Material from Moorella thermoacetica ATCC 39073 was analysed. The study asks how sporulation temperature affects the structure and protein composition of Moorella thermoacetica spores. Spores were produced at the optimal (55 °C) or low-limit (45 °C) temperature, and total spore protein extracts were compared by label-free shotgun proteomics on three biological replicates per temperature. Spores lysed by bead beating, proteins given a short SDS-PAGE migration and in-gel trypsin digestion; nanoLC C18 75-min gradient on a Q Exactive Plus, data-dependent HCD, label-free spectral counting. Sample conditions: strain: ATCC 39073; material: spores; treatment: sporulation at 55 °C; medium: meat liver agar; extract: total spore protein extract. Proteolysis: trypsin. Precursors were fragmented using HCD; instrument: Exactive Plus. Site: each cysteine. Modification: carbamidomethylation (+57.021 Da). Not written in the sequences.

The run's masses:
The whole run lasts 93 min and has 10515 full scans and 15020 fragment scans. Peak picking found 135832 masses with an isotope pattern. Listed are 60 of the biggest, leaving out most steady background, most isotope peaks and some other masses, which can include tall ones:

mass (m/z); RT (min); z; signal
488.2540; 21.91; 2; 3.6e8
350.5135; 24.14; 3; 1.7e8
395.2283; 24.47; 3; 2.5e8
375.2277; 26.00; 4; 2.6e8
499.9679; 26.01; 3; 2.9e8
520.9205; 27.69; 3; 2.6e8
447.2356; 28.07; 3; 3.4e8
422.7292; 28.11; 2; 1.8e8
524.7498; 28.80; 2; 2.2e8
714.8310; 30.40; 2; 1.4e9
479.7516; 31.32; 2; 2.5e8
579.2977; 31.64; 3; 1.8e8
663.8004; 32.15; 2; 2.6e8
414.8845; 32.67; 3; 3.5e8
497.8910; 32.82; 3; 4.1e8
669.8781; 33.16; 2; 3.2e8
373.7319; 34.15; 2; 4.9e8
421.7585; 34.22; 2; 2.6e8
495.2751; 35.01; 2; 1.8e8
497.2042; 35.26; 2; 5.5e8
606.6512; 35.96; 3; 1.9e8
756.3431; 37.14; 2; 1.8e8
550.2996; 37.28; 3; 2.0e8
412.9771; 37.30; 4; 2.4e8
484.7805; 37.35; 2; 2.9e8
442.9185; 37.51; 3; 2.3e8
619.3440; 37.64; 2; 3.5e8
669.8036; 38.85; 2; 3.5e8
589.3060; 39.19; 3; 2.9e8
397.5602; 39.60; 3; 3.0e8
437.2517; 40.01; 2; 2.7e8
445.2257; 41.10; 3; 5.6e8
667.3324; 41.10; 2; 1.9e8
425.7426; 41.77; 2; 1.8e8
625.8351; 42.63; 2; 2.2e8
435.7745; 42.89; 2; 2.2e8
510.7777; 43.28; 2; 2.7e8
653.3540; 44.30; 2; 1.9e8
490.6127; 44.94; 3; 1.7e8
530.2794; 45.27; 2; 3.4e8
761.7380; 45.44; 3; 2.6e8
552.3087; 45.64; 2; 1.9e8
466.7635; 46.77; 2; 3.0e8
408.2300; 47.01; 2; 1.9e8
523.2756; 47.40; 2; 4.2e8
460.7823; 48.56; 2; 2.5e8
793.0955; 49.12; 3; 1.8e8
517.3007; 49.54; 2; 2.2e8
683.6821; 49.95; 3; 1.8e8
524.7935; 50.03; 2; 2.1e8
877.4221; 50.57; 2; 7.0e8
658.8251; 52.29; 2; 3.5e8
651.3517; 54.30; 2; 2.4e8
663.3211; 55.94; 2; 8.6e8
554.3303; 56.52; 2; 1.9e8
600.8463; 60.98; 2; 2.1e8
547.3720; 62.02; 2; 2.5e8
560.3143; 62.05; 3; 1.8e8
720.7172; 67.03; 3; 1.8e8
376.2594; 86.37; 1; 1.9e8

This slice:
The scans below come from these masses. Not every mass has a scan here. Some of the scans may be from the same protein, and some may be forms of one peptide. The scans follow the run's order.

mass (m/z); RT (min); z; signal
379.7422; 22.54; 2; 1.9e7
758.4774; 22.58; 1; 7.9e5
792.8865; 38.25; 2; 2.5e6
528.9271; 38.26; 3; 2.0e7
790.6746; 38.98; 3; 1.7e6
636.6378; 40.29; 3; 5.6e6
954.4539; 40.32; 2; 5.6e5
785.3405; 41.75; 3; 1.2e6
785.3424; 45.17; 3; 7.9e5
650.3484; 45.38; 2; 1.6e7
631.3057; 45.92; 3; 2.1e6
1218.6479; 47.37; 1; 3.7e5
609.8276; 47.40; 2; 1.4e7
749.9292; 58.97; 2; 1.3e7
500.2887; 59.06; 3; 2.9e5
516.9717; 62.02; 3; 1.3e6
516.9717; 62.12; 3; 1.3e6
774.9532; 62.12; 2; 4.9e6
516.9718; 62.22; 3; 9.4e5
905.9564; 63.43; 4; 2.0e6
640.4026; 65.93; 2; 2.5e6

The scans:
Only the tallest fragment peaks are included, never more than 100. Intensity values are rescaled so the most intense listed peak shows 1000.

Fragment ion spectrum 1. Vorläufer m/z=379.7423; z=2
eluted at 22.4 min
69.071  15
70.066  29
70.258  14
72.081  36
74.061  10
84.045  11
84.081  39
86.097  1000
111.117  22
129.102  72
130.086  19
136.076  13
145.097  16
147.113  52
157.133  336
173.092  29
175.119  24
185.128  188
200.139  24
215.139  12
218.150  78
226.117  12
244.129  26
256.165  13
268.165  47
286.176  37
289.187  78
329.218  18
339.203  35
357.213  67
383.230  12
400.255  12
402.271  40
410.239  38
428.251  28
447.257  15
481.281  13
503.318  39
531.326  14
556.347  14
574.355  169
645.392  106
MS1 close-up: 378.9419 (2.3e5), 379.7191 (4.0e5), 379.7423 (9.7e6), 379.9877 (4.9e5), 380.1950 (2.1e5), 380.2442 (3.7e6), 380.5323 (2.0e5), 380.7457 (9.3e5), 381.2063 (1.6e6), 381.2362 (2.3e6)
Proposed peptide: LAATLAAK (confidence 99%)
Interpreted peaks: 86.097 = L/I immonium, 157.133 = a2, 185.128 = b2, 574.355 = y6, 645.392 = y7, 289.187 = y3, 218.150 = y2, 129.102 = y1-H2O, 357.213 = b4, 147.113 = y1, 268.165 = ATL-H2O internal, 402.271 = y4, 503.318 = y5, 84.081 = K-NH3 immonium, 286.176 = ATL internal, 339.203 = b4-H2O, 173.092 = AT internal, 244.129 = AAT internal, 200.139 = y2-H2O, 130.086 = y1-NH3, 329.218 = a4, 145.097 = AT-CO internal, 556.347 = y6-H2O, 256.165 = b3, 215.139 = TL internal, 226.117 = AAT-H2O internal, 74.061 = T immonium

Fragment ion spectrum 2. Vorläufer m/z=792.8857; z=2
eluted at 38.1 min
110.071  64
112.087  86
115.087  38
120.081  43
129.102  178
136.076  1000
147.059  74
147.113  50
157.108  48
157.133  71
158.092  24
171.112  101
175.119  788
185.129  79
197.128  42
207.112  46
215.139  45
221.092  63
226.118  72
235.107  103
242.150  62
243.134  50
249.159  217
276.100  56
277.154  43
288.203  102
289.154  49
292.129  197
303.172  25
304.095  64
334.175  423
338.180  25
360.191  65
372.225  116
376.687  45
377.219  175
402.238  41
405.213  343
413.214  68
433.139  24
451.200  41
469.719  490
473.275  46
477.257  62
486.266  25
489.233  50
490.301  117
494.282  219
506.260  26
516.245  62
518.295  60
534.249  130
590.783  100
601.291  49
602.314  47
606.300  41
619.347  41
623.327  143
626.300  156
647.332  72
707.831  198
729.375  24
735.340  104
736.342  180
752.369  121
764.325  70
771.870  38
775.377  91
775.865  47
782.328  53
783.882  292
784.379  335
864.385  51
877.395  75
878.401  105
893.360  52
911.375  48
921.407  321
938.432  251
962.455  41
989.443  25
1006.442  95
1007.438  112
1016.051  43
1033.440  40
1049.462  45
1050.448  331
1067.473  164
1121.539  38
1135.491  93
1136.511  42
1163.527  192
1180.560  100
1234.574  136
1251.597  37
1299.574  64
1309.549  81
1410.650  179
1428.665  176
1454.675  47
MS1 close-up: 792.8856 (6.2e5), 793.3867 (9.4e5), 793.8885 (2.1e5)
Proposed peptide: LGYALEGEEEYRR (confidence 99%)
Interpreted peaks: 136.076 = Y immonium, 175.119 = y1, 469.719 = y7++, 334.175 = b3, 405.213 = b4, 784.379 = precursor-NH3++, 1050.448 = y8-NH3, 921.407 = y7-NH3, 783.882 = precursor-H2O++, 938.432 = y7, 494.282 = y3, 707.831 = y11++, 292.129 = GYA internal, 1163.527 = y9-NH3, 736.342 = y12++, 1410.650 = b12, 377.219 = a4, 1067.473 = y8, 626.300 = y10++, 623.327 = y4, 1234.574 = y10-NH3, 752.369 = y5, 490.301 = a5, 735.340 = y5-NH3, 235.107 = YA internal, 171.112 = b2, 1180.560 = y9, 590.783 = y9++, 112.087 = R-NH3 immonium, 185.129 = AL internal, 647.332 = b6, 157.133 = AL-CO internal, 221.092 = GY internal, 477.257 = y3-NH3, 518.295 = b5, 864.385 = y6-NH3, 243.134 = LE internal, 157.108 = y1-H2O, 207.112 = YA-CO internal, 215.139 = LE-CO internal, 1049.462 = y8-H2O, 606.300 = y4-NH3, 619.347 = a6, 962.455 = b9, 1251.597 = y10, 158.092 = y1-NH3

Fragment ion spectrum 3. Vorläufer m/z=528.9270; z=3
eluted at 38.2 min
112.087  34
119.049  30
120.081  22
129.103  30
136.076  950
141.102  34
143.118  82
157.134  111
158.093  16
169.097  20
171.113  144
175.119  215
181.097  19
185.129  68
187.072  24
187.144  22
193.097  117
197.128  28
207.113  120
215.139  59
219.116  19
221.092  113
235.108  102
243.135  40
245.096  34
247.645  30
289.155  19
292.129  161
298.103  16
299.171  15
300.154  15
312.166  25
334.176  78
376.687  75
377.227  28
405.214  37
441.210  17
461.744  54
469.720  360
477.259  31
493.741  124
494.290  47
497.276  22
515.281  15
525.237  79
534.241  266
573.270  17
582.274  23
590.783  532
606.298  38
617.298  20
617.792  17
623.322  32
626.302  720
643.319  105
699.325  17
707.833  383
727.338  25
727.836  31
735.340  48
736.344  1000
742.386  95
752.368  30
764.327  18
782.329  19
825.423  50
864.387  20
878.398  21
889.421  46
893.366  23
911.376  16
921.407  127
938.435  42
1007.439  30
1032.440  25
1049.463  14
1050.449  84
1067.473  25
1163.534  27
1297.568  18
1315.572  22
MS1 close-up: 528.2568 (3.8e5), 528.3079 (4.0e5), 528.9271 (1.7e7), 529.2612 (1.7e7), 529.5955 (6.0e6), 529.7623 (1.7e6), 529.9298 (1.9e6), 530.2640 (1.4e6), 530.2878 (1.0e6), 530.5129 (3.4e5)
Same neutral mass as scan 2, at another charge and at about the same time. The peaks in common include scan 2's y5, y7, y7++, y8, y9++, y10++, y11++ and y12++.
Proposed peptide: LGYALEGEEEYRR (confidence 99%)
Interpreted peaks: 736.344 = y12++, 136.076 = Y immonium, 626.302 = y10++, 590.783 = y9++, 707.833 = y11++, 469.720 = y7++, 534.241 = y8++, 175.119 = y1, 292.129 = GYA internal, 171.113 = b2, 921.407 = y7-NH3, 207.113 = YA-CO internal, 193.097 = GY-CO internal, 221.092 = GY internal, 157.134 = AL-CO internal, 235.108 = YA internal, 1050.449 = y8-NH3, 143.118 = a2, 525.237 = y8-H2O++, 334.176 = b3, 376.687 = y5++, 185.129 = AL internal, 215.139 = LE-CO internal, 735.340 = y5-NH3, 938.435 = y7, 243.135 = LE internal, 606.298 = y4-NH3, 405.214 = b4, 112.087 = R-NH3 immonium, 623.322 = y4, 727.836 = y12-NH3++, 477.259 = y3-NH3, 752.368 = y5, 247.645 = y3++, 1163.534 = y9-NH3, 727.338 = y12-H2O++, 1067.473 = y8, 312.166 = y4++, 187.072 = EG internal, 582.274 = y9-NH3++, 864.387 = y6-NH3, 617.298 = y10-H2O++, 617.792 = y10-NH3++, 441.210 = y6++, 699.325 = y11-NH3++, 158.093 = y1-NH3, 300.154 = LEG internal, 1049.463 = y8-H2O
Apparently also in the isolation window: APM[+15.9949]VGTFYR (2+), giving 169.097 = b2, 573.270 = b6, 643.319 = y5, 742.386 = y6, 889.421 = y7

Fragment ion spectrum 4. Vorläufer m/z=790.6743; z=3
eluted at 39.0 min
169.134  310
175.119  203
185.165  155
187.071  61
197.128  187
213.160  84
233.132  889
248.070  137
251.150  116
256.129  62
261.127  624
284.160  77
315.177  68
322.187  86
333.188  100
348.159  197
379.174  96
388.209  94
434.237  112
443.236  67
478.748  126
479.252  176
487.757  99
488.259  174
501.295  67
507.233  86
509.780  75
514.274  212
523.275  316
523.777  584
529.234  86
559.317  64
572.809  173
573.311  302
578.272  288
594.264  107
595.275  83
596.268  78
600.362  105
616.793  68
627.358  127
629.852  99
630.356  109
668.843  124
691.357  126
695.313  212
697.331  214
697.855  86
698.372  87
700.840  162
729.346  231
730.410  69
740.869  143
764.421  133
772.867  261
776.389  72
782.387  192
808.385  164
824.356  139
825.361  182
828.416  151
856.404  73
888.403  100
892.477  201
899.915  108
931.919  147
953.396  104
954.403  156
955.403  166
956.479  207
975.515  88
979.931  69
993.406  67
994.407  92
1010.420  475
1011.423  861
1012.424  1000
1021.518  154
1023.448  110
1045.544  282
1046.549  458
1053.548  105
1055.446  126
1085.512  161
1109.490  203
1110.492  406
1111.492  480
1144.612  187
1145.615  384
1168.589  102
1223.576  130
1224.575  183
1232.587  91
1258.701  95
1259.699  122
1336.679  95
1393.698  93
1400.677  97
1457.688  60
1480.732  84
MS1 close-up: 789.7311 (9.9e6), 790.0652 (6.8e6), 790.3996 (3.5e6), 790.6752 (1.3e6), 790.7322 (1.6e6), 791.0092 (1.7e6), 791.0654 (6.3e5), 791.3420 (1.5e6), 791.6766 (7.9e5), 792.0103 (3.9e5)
Proposed peptide: M[+15.9949]LSCSCASGPAFEGAHIAQGM[+15.9949]R (confidence 99%)
Interpreted peaks: 233.132 = a2, 261.127 = b2, 578.272 = y5, 772.867 = y15++, 729.346 = y14++, 514.274 = y5-CH4SO, 956.479 = y9, 175.119 = y1, 892.477 = y9-CH4SO, 348.159 = b3, 197.128 = b2-CH4SO, 808.385 = y16++, 700.840 = y13++, 1085.512 = y10, 1021.518 = y10-CH4SO, 828.416 = y7, 931.919 = y18++, 740.869 = y15-CH4SO++, 764.421 = y7-CH4SO, 627.358 = y6-CH4SO, 1055.446 = y20++, 691.357 = y6, 668.843 = y13-CH4SO++, 1023.448 = y20-CH4SO++, 899.915 = y18-CH4SO++, 1168.589 = y11-CH4SO, 888.403 = y17++, 1400.677 = y13, 379.174 = y3, 1336.679 = y13-CH4SO, 1393.698 = y14-CH4SO, 1232.587 = y11, 507.233 = y4, 322.187 = AHI internal, 1480.732 = y15-CH4SO, 284.160 = b3-CH4SO, 856.404 = y17-CH4SO++, 776.389 = y16-CH4SO++, 315.177 = y3-CH4SO, 616.793 = y11++, 443.236 = y4-CH4SO, 1457.688 = y14
Apparently also in the isolation window: LHHLVETSGAVIVGEETCTGTR (3+), giving 251.150 = b2, 333.188 = y3, 388.209 = b3, 434.237 = y4, 501.295 = b4, 594.264 = y5, 600.362 = b5, 695.313 = y6, 824.356 = y7, 953.396 = y8, 1010.420 = y9, 1045.544 = b10, 1109.490 = y10, 1144.612 = b11

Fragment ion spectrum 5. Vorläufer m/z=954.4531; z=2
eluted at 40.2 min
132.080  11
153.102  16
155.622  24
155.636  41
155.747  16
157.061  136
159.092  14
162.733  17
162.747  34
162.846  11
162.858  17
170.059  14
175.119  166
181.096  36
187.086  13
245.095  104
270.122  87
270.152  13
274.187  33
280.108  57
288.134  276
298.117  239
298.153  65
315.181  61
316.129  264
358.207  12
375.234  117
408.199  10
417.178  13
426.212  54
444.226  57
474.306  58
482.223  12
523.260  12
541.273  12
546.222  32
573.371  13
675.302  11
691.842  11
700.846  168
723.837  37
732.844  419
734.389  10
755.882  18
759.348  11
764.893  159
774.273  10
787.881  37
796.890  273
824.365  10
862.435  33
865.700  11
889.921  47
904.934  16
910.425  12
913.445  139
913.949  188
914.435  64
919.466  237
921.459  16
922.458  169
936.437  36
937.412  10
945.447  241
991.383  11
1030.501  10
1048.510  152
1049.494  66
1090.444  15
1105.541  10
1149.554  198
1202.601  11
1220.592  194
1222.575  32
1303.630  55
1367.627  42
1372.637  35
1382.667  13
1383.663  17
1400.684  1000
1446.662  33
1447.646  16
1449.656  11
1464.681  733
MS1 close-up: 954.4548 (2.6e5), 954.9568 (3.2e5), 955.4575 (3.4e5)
Proposed peptide: EWKPM[+15.9949]ATEGECVVTVR (confidence 99%)
Interpreted peaks: 1400.684 = y13-CH4SO, 1464.681 = y13, 732.844 = y13++, 288.134 = a2, 796.890 = y14++, 316.129 = b2, 945.447 = precursor-H2O++, 298.117 = b2-H2O, 919.466 = y8, 1149.554 = y10, 1220.592 = y11, 922.458 = precursor-CH4SO++, 700.846 = y13-CH4SO++, 175.119 = y1, 764.893 = y14-CH4SO++, 1048.510 = y9, 375.234 = y3, 245.095 = PM[+15.9949] internal, 315.181 = WK internal, 474.306 = y4, 444.226 = b3, 1303.630 = y12-CH4SO, 426.212 = b3-H2O, 1367.627 = y12, 723.837 = y13-H2O++, 787.881 = y14-H2O++, 1446.662 = y13-H2O, 274.187 = y2, 546.222 = PM[+15.9949]ATE internal, 1447.646 = y13-NH3, 159.092 = W immonium, 573.371 = y5, 417.178 = PM[+15.9949]AT internal, 523.260 = b4-H2O, 358.207 = y3-NH3, 541.273 = b4, 759.348 = b6, 1030.501 = y9-H2O

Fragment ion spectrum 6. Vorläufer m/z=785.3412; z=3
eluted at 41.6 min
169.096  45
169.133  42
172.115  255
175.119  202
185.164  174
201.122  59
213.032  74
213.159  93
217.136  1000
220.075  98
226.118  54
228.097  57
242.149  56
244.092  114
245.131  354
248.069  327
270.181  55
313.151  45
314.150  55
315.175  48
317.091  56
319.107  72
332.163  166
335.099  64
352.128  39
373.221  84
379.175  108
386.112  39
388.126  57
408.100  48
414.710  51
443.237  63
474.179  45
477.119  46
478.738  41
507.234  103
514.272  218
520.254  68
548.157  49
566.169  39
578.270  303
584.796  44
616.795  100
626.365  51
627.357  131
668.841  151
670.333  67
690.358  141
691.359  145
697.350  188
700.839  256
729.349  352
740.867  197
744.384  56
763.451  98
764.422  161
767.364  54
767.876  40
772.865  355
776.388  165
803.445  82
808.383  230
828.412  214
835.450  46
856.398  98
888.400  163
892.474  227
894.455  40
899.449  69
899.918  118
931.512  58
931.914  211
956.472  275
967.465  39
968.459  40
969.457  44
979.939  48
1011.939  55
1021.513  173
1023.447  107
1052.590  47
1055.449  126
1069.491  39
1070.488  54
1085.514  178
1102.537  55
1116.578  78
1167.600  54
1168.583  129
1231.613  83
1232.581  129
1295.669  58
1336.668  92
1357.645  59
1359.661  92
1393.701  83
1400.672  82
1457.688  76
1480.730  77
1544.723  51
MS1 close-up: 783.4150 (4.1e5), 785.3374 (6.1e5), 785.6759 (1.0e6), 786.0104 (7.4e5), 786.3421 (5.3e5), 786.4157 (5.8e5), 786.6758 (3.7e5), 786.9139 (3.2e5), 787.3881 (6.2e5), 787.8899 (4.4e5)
Compared with scan 4, this peptide measures about 16.00 Da lighter. The peaks in common include scan 4's y13++, y14, y14++, y15++, y16++, y17++, y18++ and y20++. Moved by the same mass: that scan's b2 to 245.131, b3 to 332.163.
Proposed peptide: MLSCSCASGPAFEGAHIAQGM[+15.9949]R (confidence 99%)
Interpreted peaks: 217.136 = a2, 772.865 = y15++, 245.131 = b2, 729.349 = y14++, 248.069 = SC internal, 578.270 = y5, 956.472 = y9, 700.839 = y13++, 808.383 = y16++, 892.474 = y9-CH4SO, 514.272 = y5-CH4SO, 828.412 = y7, 931.914 = y18++, 175.119 = y1, 740.867 = y15-CH4SO++, 697.350 = y14-CH4SO++, 1085.514 = y10, 1021.513 = y10-CH4SO, 332.163 = b3, 776.388 = y16-CH4SO++, 888.400 = y17++, 668.841 = y13-CH4SO++, 691.359 = y6, 627.357 = y6-CH4SO, 1232.581 = y11, 1168.583 = y11-CH4SO, 1055.449 = y20++, 899.918 = y18-CH4SO++, 379.175 = y3, 1023.447 = y20-CH4SO++, 507.234 = y4, 616.795 = y11++, 220.075 = SC-CO internal, 856.398 = y17-CH4SO++, 1336.668 = y13-CH4SO, 1393.701 = y14-CH4SO, 1400.672 = y13, 1480.730 = y15-CH4SO, 1457.688 = y14, 319.107 = SCA internal, 899.449 = y8, 335.099 = SCS internal, 443.237 = y4-CH4SO, 201.122 = LS internal, 317.091 = SCS-H2O internal, 1011.939 = y19++, 314.150 = b3-H2O, 226.118 = GPA internal, 414.710 = y7++, 1544.723 = y15, 315.175 = y3-CH4SO, 408.100 = CSC internal, 835.450 = y8-CH4SO, 169.096 = PA internal, 474.179 = b4-H2O, 313.151 = ASGP internal, 584.796 = y11-CH4SO++, 478.738 = y9++

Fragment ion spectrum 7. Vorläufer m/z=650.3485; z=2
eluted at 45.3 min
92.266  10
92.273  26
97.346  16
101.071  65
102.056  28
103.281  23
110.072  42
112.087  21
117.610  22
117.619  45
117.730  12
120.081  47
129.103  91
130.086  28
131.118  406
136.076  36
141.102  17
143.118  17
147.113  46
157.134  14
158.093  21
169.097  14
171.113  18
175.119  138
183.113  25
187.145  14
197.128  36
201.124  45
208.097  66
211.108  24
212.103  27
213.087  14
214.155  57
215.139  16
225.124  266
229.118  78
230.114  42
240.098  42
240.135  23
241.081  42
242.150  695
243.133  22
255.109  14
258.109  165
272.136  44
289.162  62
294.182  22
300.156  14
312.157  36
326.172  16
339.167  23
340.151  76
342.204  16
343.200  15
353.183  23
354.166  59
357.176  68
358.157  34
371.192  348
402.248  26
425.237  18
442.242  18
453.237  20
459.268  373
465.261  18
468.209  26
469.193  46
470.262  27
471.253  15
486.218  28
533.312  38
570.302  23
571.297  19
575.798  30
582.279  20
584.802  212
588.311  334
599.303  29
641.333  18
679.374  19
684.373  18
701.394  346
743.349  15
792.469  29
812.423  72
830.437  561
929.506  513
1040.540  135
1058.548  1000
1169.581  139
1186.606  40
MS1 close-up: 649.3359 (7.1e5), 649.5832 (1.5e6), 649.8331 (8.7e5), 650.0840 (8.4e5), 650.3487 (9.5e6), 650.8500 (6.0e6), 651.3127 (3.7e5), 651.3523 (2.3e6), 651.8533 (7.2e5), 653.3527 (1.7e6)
Proposed peptide: IQEVEIEGLNR (confidence 99%)
Interpreted peaks: 1058.548 = y9, 242.150 = b2, 830.437 = y7, 929.506 = y8, 459.268 = y4, 371.192 = b3, 701.394 = y6, 588.311 = y5, 225.124 = b2-NH3, 584.802 = y10-H2O++, 258.109 = QE internal, 1169.581 = y10-NH3, 175.119 = y1, 1040.540 = y9-H2O, 229.118 = EV internal, 812.423 = y7-H2O, 357.176 = QEV internal, 101.071 = Q immonium, 289.162 = y2, 354.166 = b3-NH3, 214.155 = a2, 201.124 = EV-CO internal, 272.136 = y2-NH3, 230.114 = QE-CO internal, 240.098 = QE-H2O internal, 1186.606 = y10, 599.303 = b5, 102.056 = E immonium, 486.218 = QEVE internal, 470.262 = b4, 402.248 = y3, 211.108 = EV-H2O internal, 339.167 = QEV-H2O internal, 570.302 = y5-H2O, 353.183 = b3-H2O, 243.133 = EI internal, 158.093 = y1-NH3, 112.087 = R-NH3 immonium, 582.279 = b5-NH3, 453.237 = b4-NH3, 684.373 = y6-NH3, 171.113 = GL internal, 465.261 = y8++, 442.242 = y4-NH3, 143.118 = GL-CO internal, 215.139 = EI-CO internal, 342.204 = VEI internal, 343.200 = a3, 300.156 = IEG internal

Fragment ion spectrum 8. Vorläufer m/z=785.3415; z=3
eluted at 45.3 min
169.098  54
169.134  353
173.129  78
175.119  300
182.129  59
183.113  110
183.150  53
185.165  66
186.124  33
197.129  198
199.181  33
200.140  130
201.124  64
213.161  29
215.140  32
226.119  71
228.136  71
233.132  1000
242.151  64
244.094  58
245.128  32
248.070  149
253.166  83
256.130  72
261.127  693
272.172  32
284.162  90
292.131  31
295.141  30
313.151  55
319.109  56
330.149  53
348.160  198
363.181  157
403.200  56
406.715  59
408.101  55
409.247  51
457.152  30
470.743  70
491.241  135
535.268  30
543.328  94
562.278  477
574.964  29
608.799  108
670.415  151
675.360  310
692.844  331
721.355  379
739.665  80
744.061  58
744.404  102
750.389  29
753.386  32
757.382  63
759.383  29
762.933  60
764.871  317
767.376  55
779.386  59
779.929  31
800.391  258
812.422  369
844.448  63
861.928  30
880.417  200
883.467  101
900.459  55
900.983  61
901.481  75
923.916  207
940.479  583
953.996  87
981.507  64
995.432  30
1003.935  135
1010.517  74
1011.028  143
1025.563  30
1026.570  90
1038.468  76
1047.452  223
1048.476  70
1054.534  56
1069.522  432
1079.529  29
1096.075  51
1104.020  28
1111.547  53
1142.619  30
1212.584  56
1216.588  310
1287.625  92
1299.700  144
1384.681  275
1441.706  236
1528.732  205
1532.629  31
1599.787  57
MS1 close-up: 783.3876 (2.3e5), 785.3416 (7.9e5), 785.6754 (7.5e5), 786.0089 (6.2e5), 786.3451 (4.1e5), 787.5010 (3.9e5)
Relative to scan 4, this peptide measures about 16.00 Da lighter. Shared peaks include that scan's b2, b3 and y1. Moved by the same mass: scan 4's y3 to 363.181, y4 to 491.241, y5 to 562.278, y6 to 675.360, y7 to 812.422.
Proposed peptide: M[+15.9949]LSCSCASGPAFEGAHIAQGMR (confidence 99%)
Interpreted peaks: 233.132 = a2, 261.127 = b2, 940.479 = y9, 562.278 = y5, 1069.522 = y10, 721.355 = y14++, 812.422 = y7, 692.844 = y13++, 764.871 = y15++, 1216.588 = y11, 675.360 = y6, 175.119 = y1, 1384.681 = y13, 800.391 = y16++, 1441.706 = y14, 1047.452 = y20++, 923.916 = y18++, 1528.732 = y15, 348.160 = b3, 197.129 = b2-CH4SO, 363.181 = y3, 248.070 = SC internal, 491.241 = y4, 1003.935 = y19++, 183.113 = LS-H2O internal, 608.799 = y11++, 1287.625 = y12, 284.162 = b3-CH4SO, 173.129 = LS-CO internal, 226.119 = GPA internal, 470.743 = y9++, 201.124 = LS internal, 406.715 = y7++, 319.109 = SCA internal, 408.101 = CSC internal, 313.151 = ASGP internal, 169.098 = PA internal, 330.149 = b3-H2O, 535.268 = y10++, 995.432 = y19-NH3++

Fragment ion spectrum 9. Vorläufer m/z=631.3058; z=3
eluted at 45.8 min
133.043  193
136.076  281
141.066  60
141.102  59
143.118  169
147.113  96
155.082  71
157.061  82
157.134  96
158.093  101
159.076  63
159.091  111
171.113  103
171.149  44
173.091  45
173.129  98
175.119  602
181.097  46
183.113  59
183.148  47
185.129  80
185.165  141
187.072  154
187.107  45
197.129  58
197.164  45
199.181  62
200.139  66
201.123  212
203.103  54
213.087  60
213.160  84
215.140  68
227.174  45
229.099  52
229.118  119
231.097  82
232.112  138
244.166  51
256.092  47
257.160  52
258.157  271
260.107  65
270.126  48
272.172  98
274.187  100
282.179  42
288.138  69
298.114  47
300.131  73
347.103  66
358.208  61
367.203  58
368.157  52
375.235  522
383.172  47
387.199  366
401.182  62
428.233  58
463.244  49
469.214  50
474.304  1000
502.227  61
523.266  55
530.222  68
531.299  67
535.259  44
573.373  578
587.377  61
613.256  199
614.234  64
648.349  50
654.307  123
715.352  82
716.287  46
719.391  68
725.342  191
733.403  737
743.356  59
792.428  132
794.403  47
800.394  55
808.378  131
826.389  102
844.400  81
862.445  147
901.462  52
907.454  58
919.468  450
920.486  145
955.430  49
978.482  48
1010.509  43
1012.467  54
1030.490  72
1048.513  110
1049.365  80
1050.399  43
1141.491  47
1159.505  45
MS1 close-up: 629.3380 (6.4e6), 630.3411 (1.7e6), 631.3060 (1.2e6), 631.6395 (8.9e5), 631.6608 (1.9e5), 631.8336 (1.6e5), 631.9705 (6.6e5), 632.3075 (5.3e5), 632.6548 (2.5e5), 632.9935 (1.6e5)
Relative to scan 5, the neutral mass is about 16.00 Da lighter. The peaks in common include that scan's y1, y2, y3, y4, y5, y8 and y9. Moved by the same mass: scan 5's b6 to 743.356.
Proposed peptide: EWKPMATEGECVVTVR (confidence 99%)
Interpreted peaks: 474.304 = y4, 733.403 = y6, 175.119 = y1, 573.373 = y5, 375.235 = y3, 919.468 = y8, 201.123 = VT internal, 133.043 = C(cam) immonium, 725.342 = b6-H2O, 187.072 = EG internal, 862.445 = y7, 232.112 = CV-CO internal, 654.307 = b5-H2O, 159.091 = W immonium, 1048.513 = y9, 826.389 = b7-H2O, 158.093 = y1-NH3, 274.187 = y2, 173.129 = VT-CO internal, 231.097 = TE internal, 844.400 = b7, 1030.490 = y9-H2O, 155.082 = AT-H2O internal, 288.138 = a2, 347.103 = GEC internal, 260.107 = CV internal, 159.076 = EG-CO internal, 358.208 = y3-NH3, 213.087 = TE-H2O internal, 743.356 = b6, 183.113 = VT-H2O internal, 367.203 = y6++, 428.233 = KPMA internal, 523.266 = b4-H2O, 203.103 = TE-CO internal, 229.099 = PM internal, 257.160 = y2-NH3, 901.462 = y8-H2O, 955.430 = b8-H2O, 1141.491 = b10-H2O, 173.091 = AT internal, 1159.505 = b10

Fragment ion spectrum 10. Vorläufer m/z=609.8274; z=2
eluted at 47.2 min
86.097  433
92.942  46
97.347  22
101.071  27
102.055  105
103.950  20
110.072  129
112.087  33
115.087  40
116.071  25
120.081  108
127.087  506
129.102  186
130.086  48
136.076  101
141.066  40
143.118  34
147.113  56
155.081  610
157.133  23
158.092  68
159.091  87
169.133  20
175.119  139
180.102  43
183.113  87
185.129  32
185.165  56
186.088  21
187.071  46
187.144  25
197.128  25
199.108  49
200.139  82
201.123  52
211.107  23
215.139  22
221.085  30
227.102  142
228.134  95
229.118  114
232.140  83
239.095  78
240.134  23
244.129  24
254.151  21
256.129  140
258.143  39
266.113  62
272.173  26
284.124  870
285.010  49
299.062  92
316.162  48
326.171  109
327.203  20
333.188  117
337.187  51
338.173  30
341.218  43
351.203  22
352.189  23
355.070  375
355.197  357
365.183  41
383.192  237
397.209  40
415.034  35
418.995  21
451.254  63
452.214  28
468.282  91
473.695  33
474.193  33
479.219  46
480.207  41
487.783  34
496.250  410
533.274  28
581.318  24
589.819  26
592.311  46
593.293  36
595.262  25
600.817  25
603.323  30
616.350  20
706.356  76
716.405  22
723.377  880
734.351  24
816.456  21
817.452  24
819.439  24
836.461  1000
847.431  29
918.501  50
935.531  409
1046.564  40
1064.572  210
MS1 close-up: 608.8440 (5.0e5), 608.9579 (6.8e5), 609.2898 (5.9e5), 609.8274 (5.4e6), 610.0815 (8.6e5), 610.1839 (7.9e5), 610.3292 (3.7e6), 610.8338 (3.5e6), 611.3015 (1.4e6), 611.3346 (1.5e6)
Proposed peptide: GPEVINIYTGR (confidence 99%)
Interpreted peaks: 836.461 = y7, 723.377 = y6, 284.124 = b3, 155.081 = b2, 127.087 = a2, 86.097 = L/I immonium, 496.250 = y4, 935.531 = y8, 355.197 = a4, 383.192 = b4, 1064.572 = y9, 227.102 = PE internal, 256.129 = a3, 175.119 = y1, 333.188 = y3, 229.118 = EV internal, 326.171 = PEV internal, 102.055 = E immonium, 136.076 = Y immonium, 228.134 = IN internal, 232.140 = y2, 200.139 = IN-CO internal, 706.356 = y6-NH3, 158.092 = y1-NH3, 266.113 = b3-H2O, 201.123 = EV-CO internal, 918.501 = y8-NH3, 199.108 = PE-CO internal, 316.162 = y3-NH3, 479.219 = y4-NH3, 592.311 = b6-H2O, 341.218 = INI internal, 365.183 = b4-H2O, 1046.564 = y9-H2O, 593.293 = b6-NH3, 112.087 = R-NH3 immonium, 600.817 = precursor-H2O++, 581.318 = y10++, 819.439 = y7-NH3, 211.107 = EV-H2O internal, 327.203 = VIN internal

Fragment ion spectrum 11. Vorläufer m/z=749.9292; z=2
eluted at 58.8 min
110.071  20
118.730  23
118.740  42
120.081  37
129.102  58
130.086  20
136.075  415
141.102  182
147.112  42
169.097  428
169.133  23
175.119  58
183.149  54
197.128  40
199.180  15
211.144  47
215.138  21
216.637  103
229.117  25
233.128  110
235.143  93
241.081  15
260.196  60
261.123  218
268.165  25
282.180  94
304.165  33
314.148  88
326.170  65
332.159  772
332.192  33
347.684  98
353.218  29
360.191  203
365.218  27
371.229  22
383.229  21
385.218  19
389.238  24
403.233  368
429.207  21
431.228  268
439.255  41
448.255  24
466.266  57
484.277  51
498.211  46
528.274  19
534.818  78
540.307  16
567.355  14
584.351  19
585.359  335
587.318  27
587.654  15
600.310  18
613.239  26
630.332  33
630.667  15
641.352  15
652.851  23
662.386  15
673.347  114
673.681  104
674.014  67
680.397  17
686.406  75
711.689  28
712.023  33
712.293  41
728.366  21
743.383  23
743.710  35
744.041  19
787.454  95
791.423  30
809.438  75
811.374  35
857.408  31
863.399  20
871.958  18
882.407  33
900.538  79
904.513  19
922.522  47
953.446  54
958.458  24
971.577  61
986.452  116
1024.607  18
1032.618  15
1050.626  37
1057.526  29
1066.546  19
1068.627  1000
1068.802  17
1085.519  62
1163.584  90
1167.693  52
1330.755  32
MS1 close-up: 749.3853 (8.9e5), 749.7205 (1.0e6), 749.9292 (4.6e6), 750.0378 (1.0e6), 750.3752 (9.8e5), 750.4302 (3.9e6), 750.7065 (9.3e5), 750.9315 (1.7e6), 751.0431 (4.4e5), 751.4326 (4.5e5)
Proposed peptide: APYVPALTTPVEIK (confidence 99%)
Interpreted peaks: 1068.627 = y10, 332.159 = b3, 169.097 = b2, 136.075 = Y immonium, 403.233 = a4, 585.359 = y5, 431.228 = b4, 261.123 = PY internal, 360.191 = PYV internal, 141.102 = a2, 233.128 = PY-CO internal, 787.454 = y7, 282.180 = PAL internal, 314.148 = b3-H2O, 900.538 = y8, 534.818 = y10++, 686.406 = y6, 326.170 = PVE internal, 971.577 = y9, 260.196 = y2, 129.102 = y1-H2O, 1167.693 = y11, 484.277 = PALTT internal, 147.112 = y1, 439.255 = PVEI internal, 197.128 = VP internal, 1050.626 = y10-H2O, 304.165 = a3, 1330.755 = y12, 268.165 = VPA internal, 229.117 = VE internal, 389.238 = y3, 169.133 = VP-CO internal, 371.229 = y3-H2O, 383.229 = PALT internal, 215.138 = LT internal, 130.086 = y1-NH3, 584.351 = y11++
Apparently also in the isolation window: RLDAGSQEEVPLAAVVDYCR (3+), giving 175.119 = y1, 385.218 = b3, 498.211 = y3, 600.310 = b6, 613.239 = y4, 728.366 = b7, 811.374 = y6, 857.408 = b8, 882.407 = y7, 953.446 = y8, 986.452 = b9, 1085.519 = b10, 1163.584 = y10

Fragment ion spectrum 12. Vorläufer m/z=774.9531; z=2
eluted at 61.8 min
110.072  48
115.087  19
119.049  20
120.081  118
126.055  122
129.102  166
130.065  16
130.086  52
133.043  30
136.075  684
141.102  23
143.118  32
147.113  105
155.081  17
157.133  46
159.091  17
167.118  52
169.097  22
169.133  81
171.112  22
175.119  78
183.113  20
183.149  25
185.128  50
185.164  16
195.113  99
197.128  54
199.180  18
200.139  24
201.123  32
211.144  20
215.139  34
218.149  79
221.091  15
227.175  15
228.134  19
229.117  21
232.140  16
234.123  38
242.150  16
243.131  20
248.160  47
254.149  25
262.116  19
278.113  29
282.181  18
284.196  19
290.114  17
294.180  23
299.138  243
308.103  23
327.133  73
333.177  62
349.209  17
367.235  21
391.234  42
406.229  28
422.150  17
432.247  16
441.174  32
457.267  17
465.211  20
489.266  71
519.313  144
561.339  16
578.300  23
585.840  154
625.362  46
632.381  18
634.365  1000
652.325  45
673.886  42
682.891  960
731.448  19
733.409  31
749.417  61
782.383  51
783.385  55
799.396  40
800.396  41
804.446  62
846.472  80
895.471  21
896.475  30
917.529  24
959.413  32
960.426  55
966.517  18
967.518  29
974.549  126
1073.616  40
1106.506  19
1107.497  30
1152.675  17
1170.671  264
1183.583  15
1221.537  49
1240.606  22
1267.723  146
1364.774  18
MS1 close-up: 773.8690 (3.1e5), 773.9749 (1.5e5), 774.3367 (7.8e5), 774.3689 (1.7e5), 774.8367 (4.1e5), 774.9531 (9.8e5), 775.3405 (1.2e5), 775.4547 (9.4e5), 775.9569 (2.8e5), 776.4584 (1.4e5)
Proposed peptide: LAPPPVGLAVDLGTTK (confidence 99%)
Interpreted peaks: 634.365 = y13++, 682.891 = y14++, 1170.671 = y12, 129.102 = y1-H2O, 585.840 = y12++, 1267.723 = y13, 519.313 = y5, 974.549 = y10, 147.113 = y1, 195.113 = PP internal, 169.133 = PV-CO internal, 804.446 = y8, 197.128 = PV internal, 167.118 = b2-H2O, 130.086 = y1-NH3, 185.128 = b2, 248.160 = y2, 157.133 = a2, 625.362 = y13-H2O++, 673.886 = y14-H2O++, 391.234 = PPPV internal, 1073.616 = y11, 201.123 = DL-CO internal, 143.118 = GL-CO internal, 733.409 = y7, 406.229 = y4, 254.149 = PVG internal, 917.529 = y9, 141.102 = AP-CO internal, 294.180 = PPV internal, 171.112 = GL internal, 169.097 = AP internal, 229.117 = DL internal, 367.235 = PVGL internal, 284.196 = LAV internal, 282.181 = b3, 632.381 = b7, 1364.774 = y14, 349.209 = y3, 242.150 = GLA internal, 561.339 = PPPVGL internal
Apparently also in the isolation window: YYNFCFYGVDAK (2+), giving 218.149 = y2, 327.133 = b2, 333.177 = y3, 432.247 = y4, 441.174 = b3, 489.266 = y5, 652.325 = y6, 799.396 = y7

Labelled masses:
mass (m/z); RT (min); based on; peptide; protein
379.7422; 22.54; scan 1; LAATLAAK; Ferredoxin (Q2RGN5)
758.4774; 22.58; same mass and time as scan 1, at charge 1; LAATLAAK; Ferredoxin (Q2RGN5)
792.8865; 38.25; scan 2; LGYALEGEEEYRR; Ferredoxin (Q2RGN5)
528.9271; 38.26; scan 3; LGYALEGEEEYRR; Ferredoxin (Q2RGN5)
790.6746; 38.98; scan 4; M[+15.9949]LSCSCASGPAFEGAHIAQGM[+15.9949]R; Ferredoxin (Q2RGN5)
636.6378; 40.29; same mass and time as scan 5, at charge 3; EWKPM[+15.9949]ATEGECVVTVR; Ferredoxin (Q2RGN5)
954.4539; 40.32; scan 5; EWKPM[+15.9949]ATEGECVVTVR; Ferredoxin (Q2RGN5)
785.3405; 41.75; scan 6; MLSCSCASGPAFEGAHIAQGM[+15.9949]R; Ferredoxin (Q2RGN5)
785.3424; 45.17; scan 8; M[+15.9949]LSCSCASGPAFEGAHIAQGMR; Ferredoxin (Q2RGN5)
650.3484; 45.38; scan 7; IQEVEIEGLNR; Ferredoxin (Q2RGN5)
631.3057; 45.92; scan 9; EWKPMATEGECVVTVR; Ferredoxin (Q2RGN5)
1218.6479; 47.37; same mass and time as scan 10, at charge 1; GPEVINIYTGR; Ferredoxin (Q2RGN5)
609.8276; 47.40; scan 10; GPEVINIYTGR; Ferredoxin (Q2RGN5)
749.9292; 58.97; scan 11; APYVPALTTPVEIK; Ferredoxin (Q2RGN5)
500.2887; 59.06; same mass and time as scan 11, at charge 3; APYVPALTTPVEIK; Ferredoxin (Q2RGN5)
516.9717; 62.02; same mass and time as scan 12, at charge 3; LAPPPVGLAVDLGTTK; Ferredoxin (Q2RGN5)
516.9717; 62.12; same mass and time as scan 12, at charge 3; LAPPPVGLAVDLGTTK; Ferredoxin (Q2RGN5)
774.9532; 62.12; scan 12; LAPPPVGLAVDLGTTK; Ferredoxin (Q2RGN5)
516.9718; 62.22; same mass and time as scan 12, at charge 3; LAPPPVGLAVDLGTTK; Ferredoxin (Q2RGN5)
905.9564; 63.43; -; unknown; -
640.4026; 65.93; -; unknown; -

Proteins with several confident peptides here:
- Scans 1, 2, 3, 4, 5, 6, 7, 8, 9, 10, 11 and 12: 8 peptides of Ferredoxin (Moth_2112, Q2RGN5). These scans cover residues 167-209, 243-274, 308-321 and 384-405 of its 612 residues.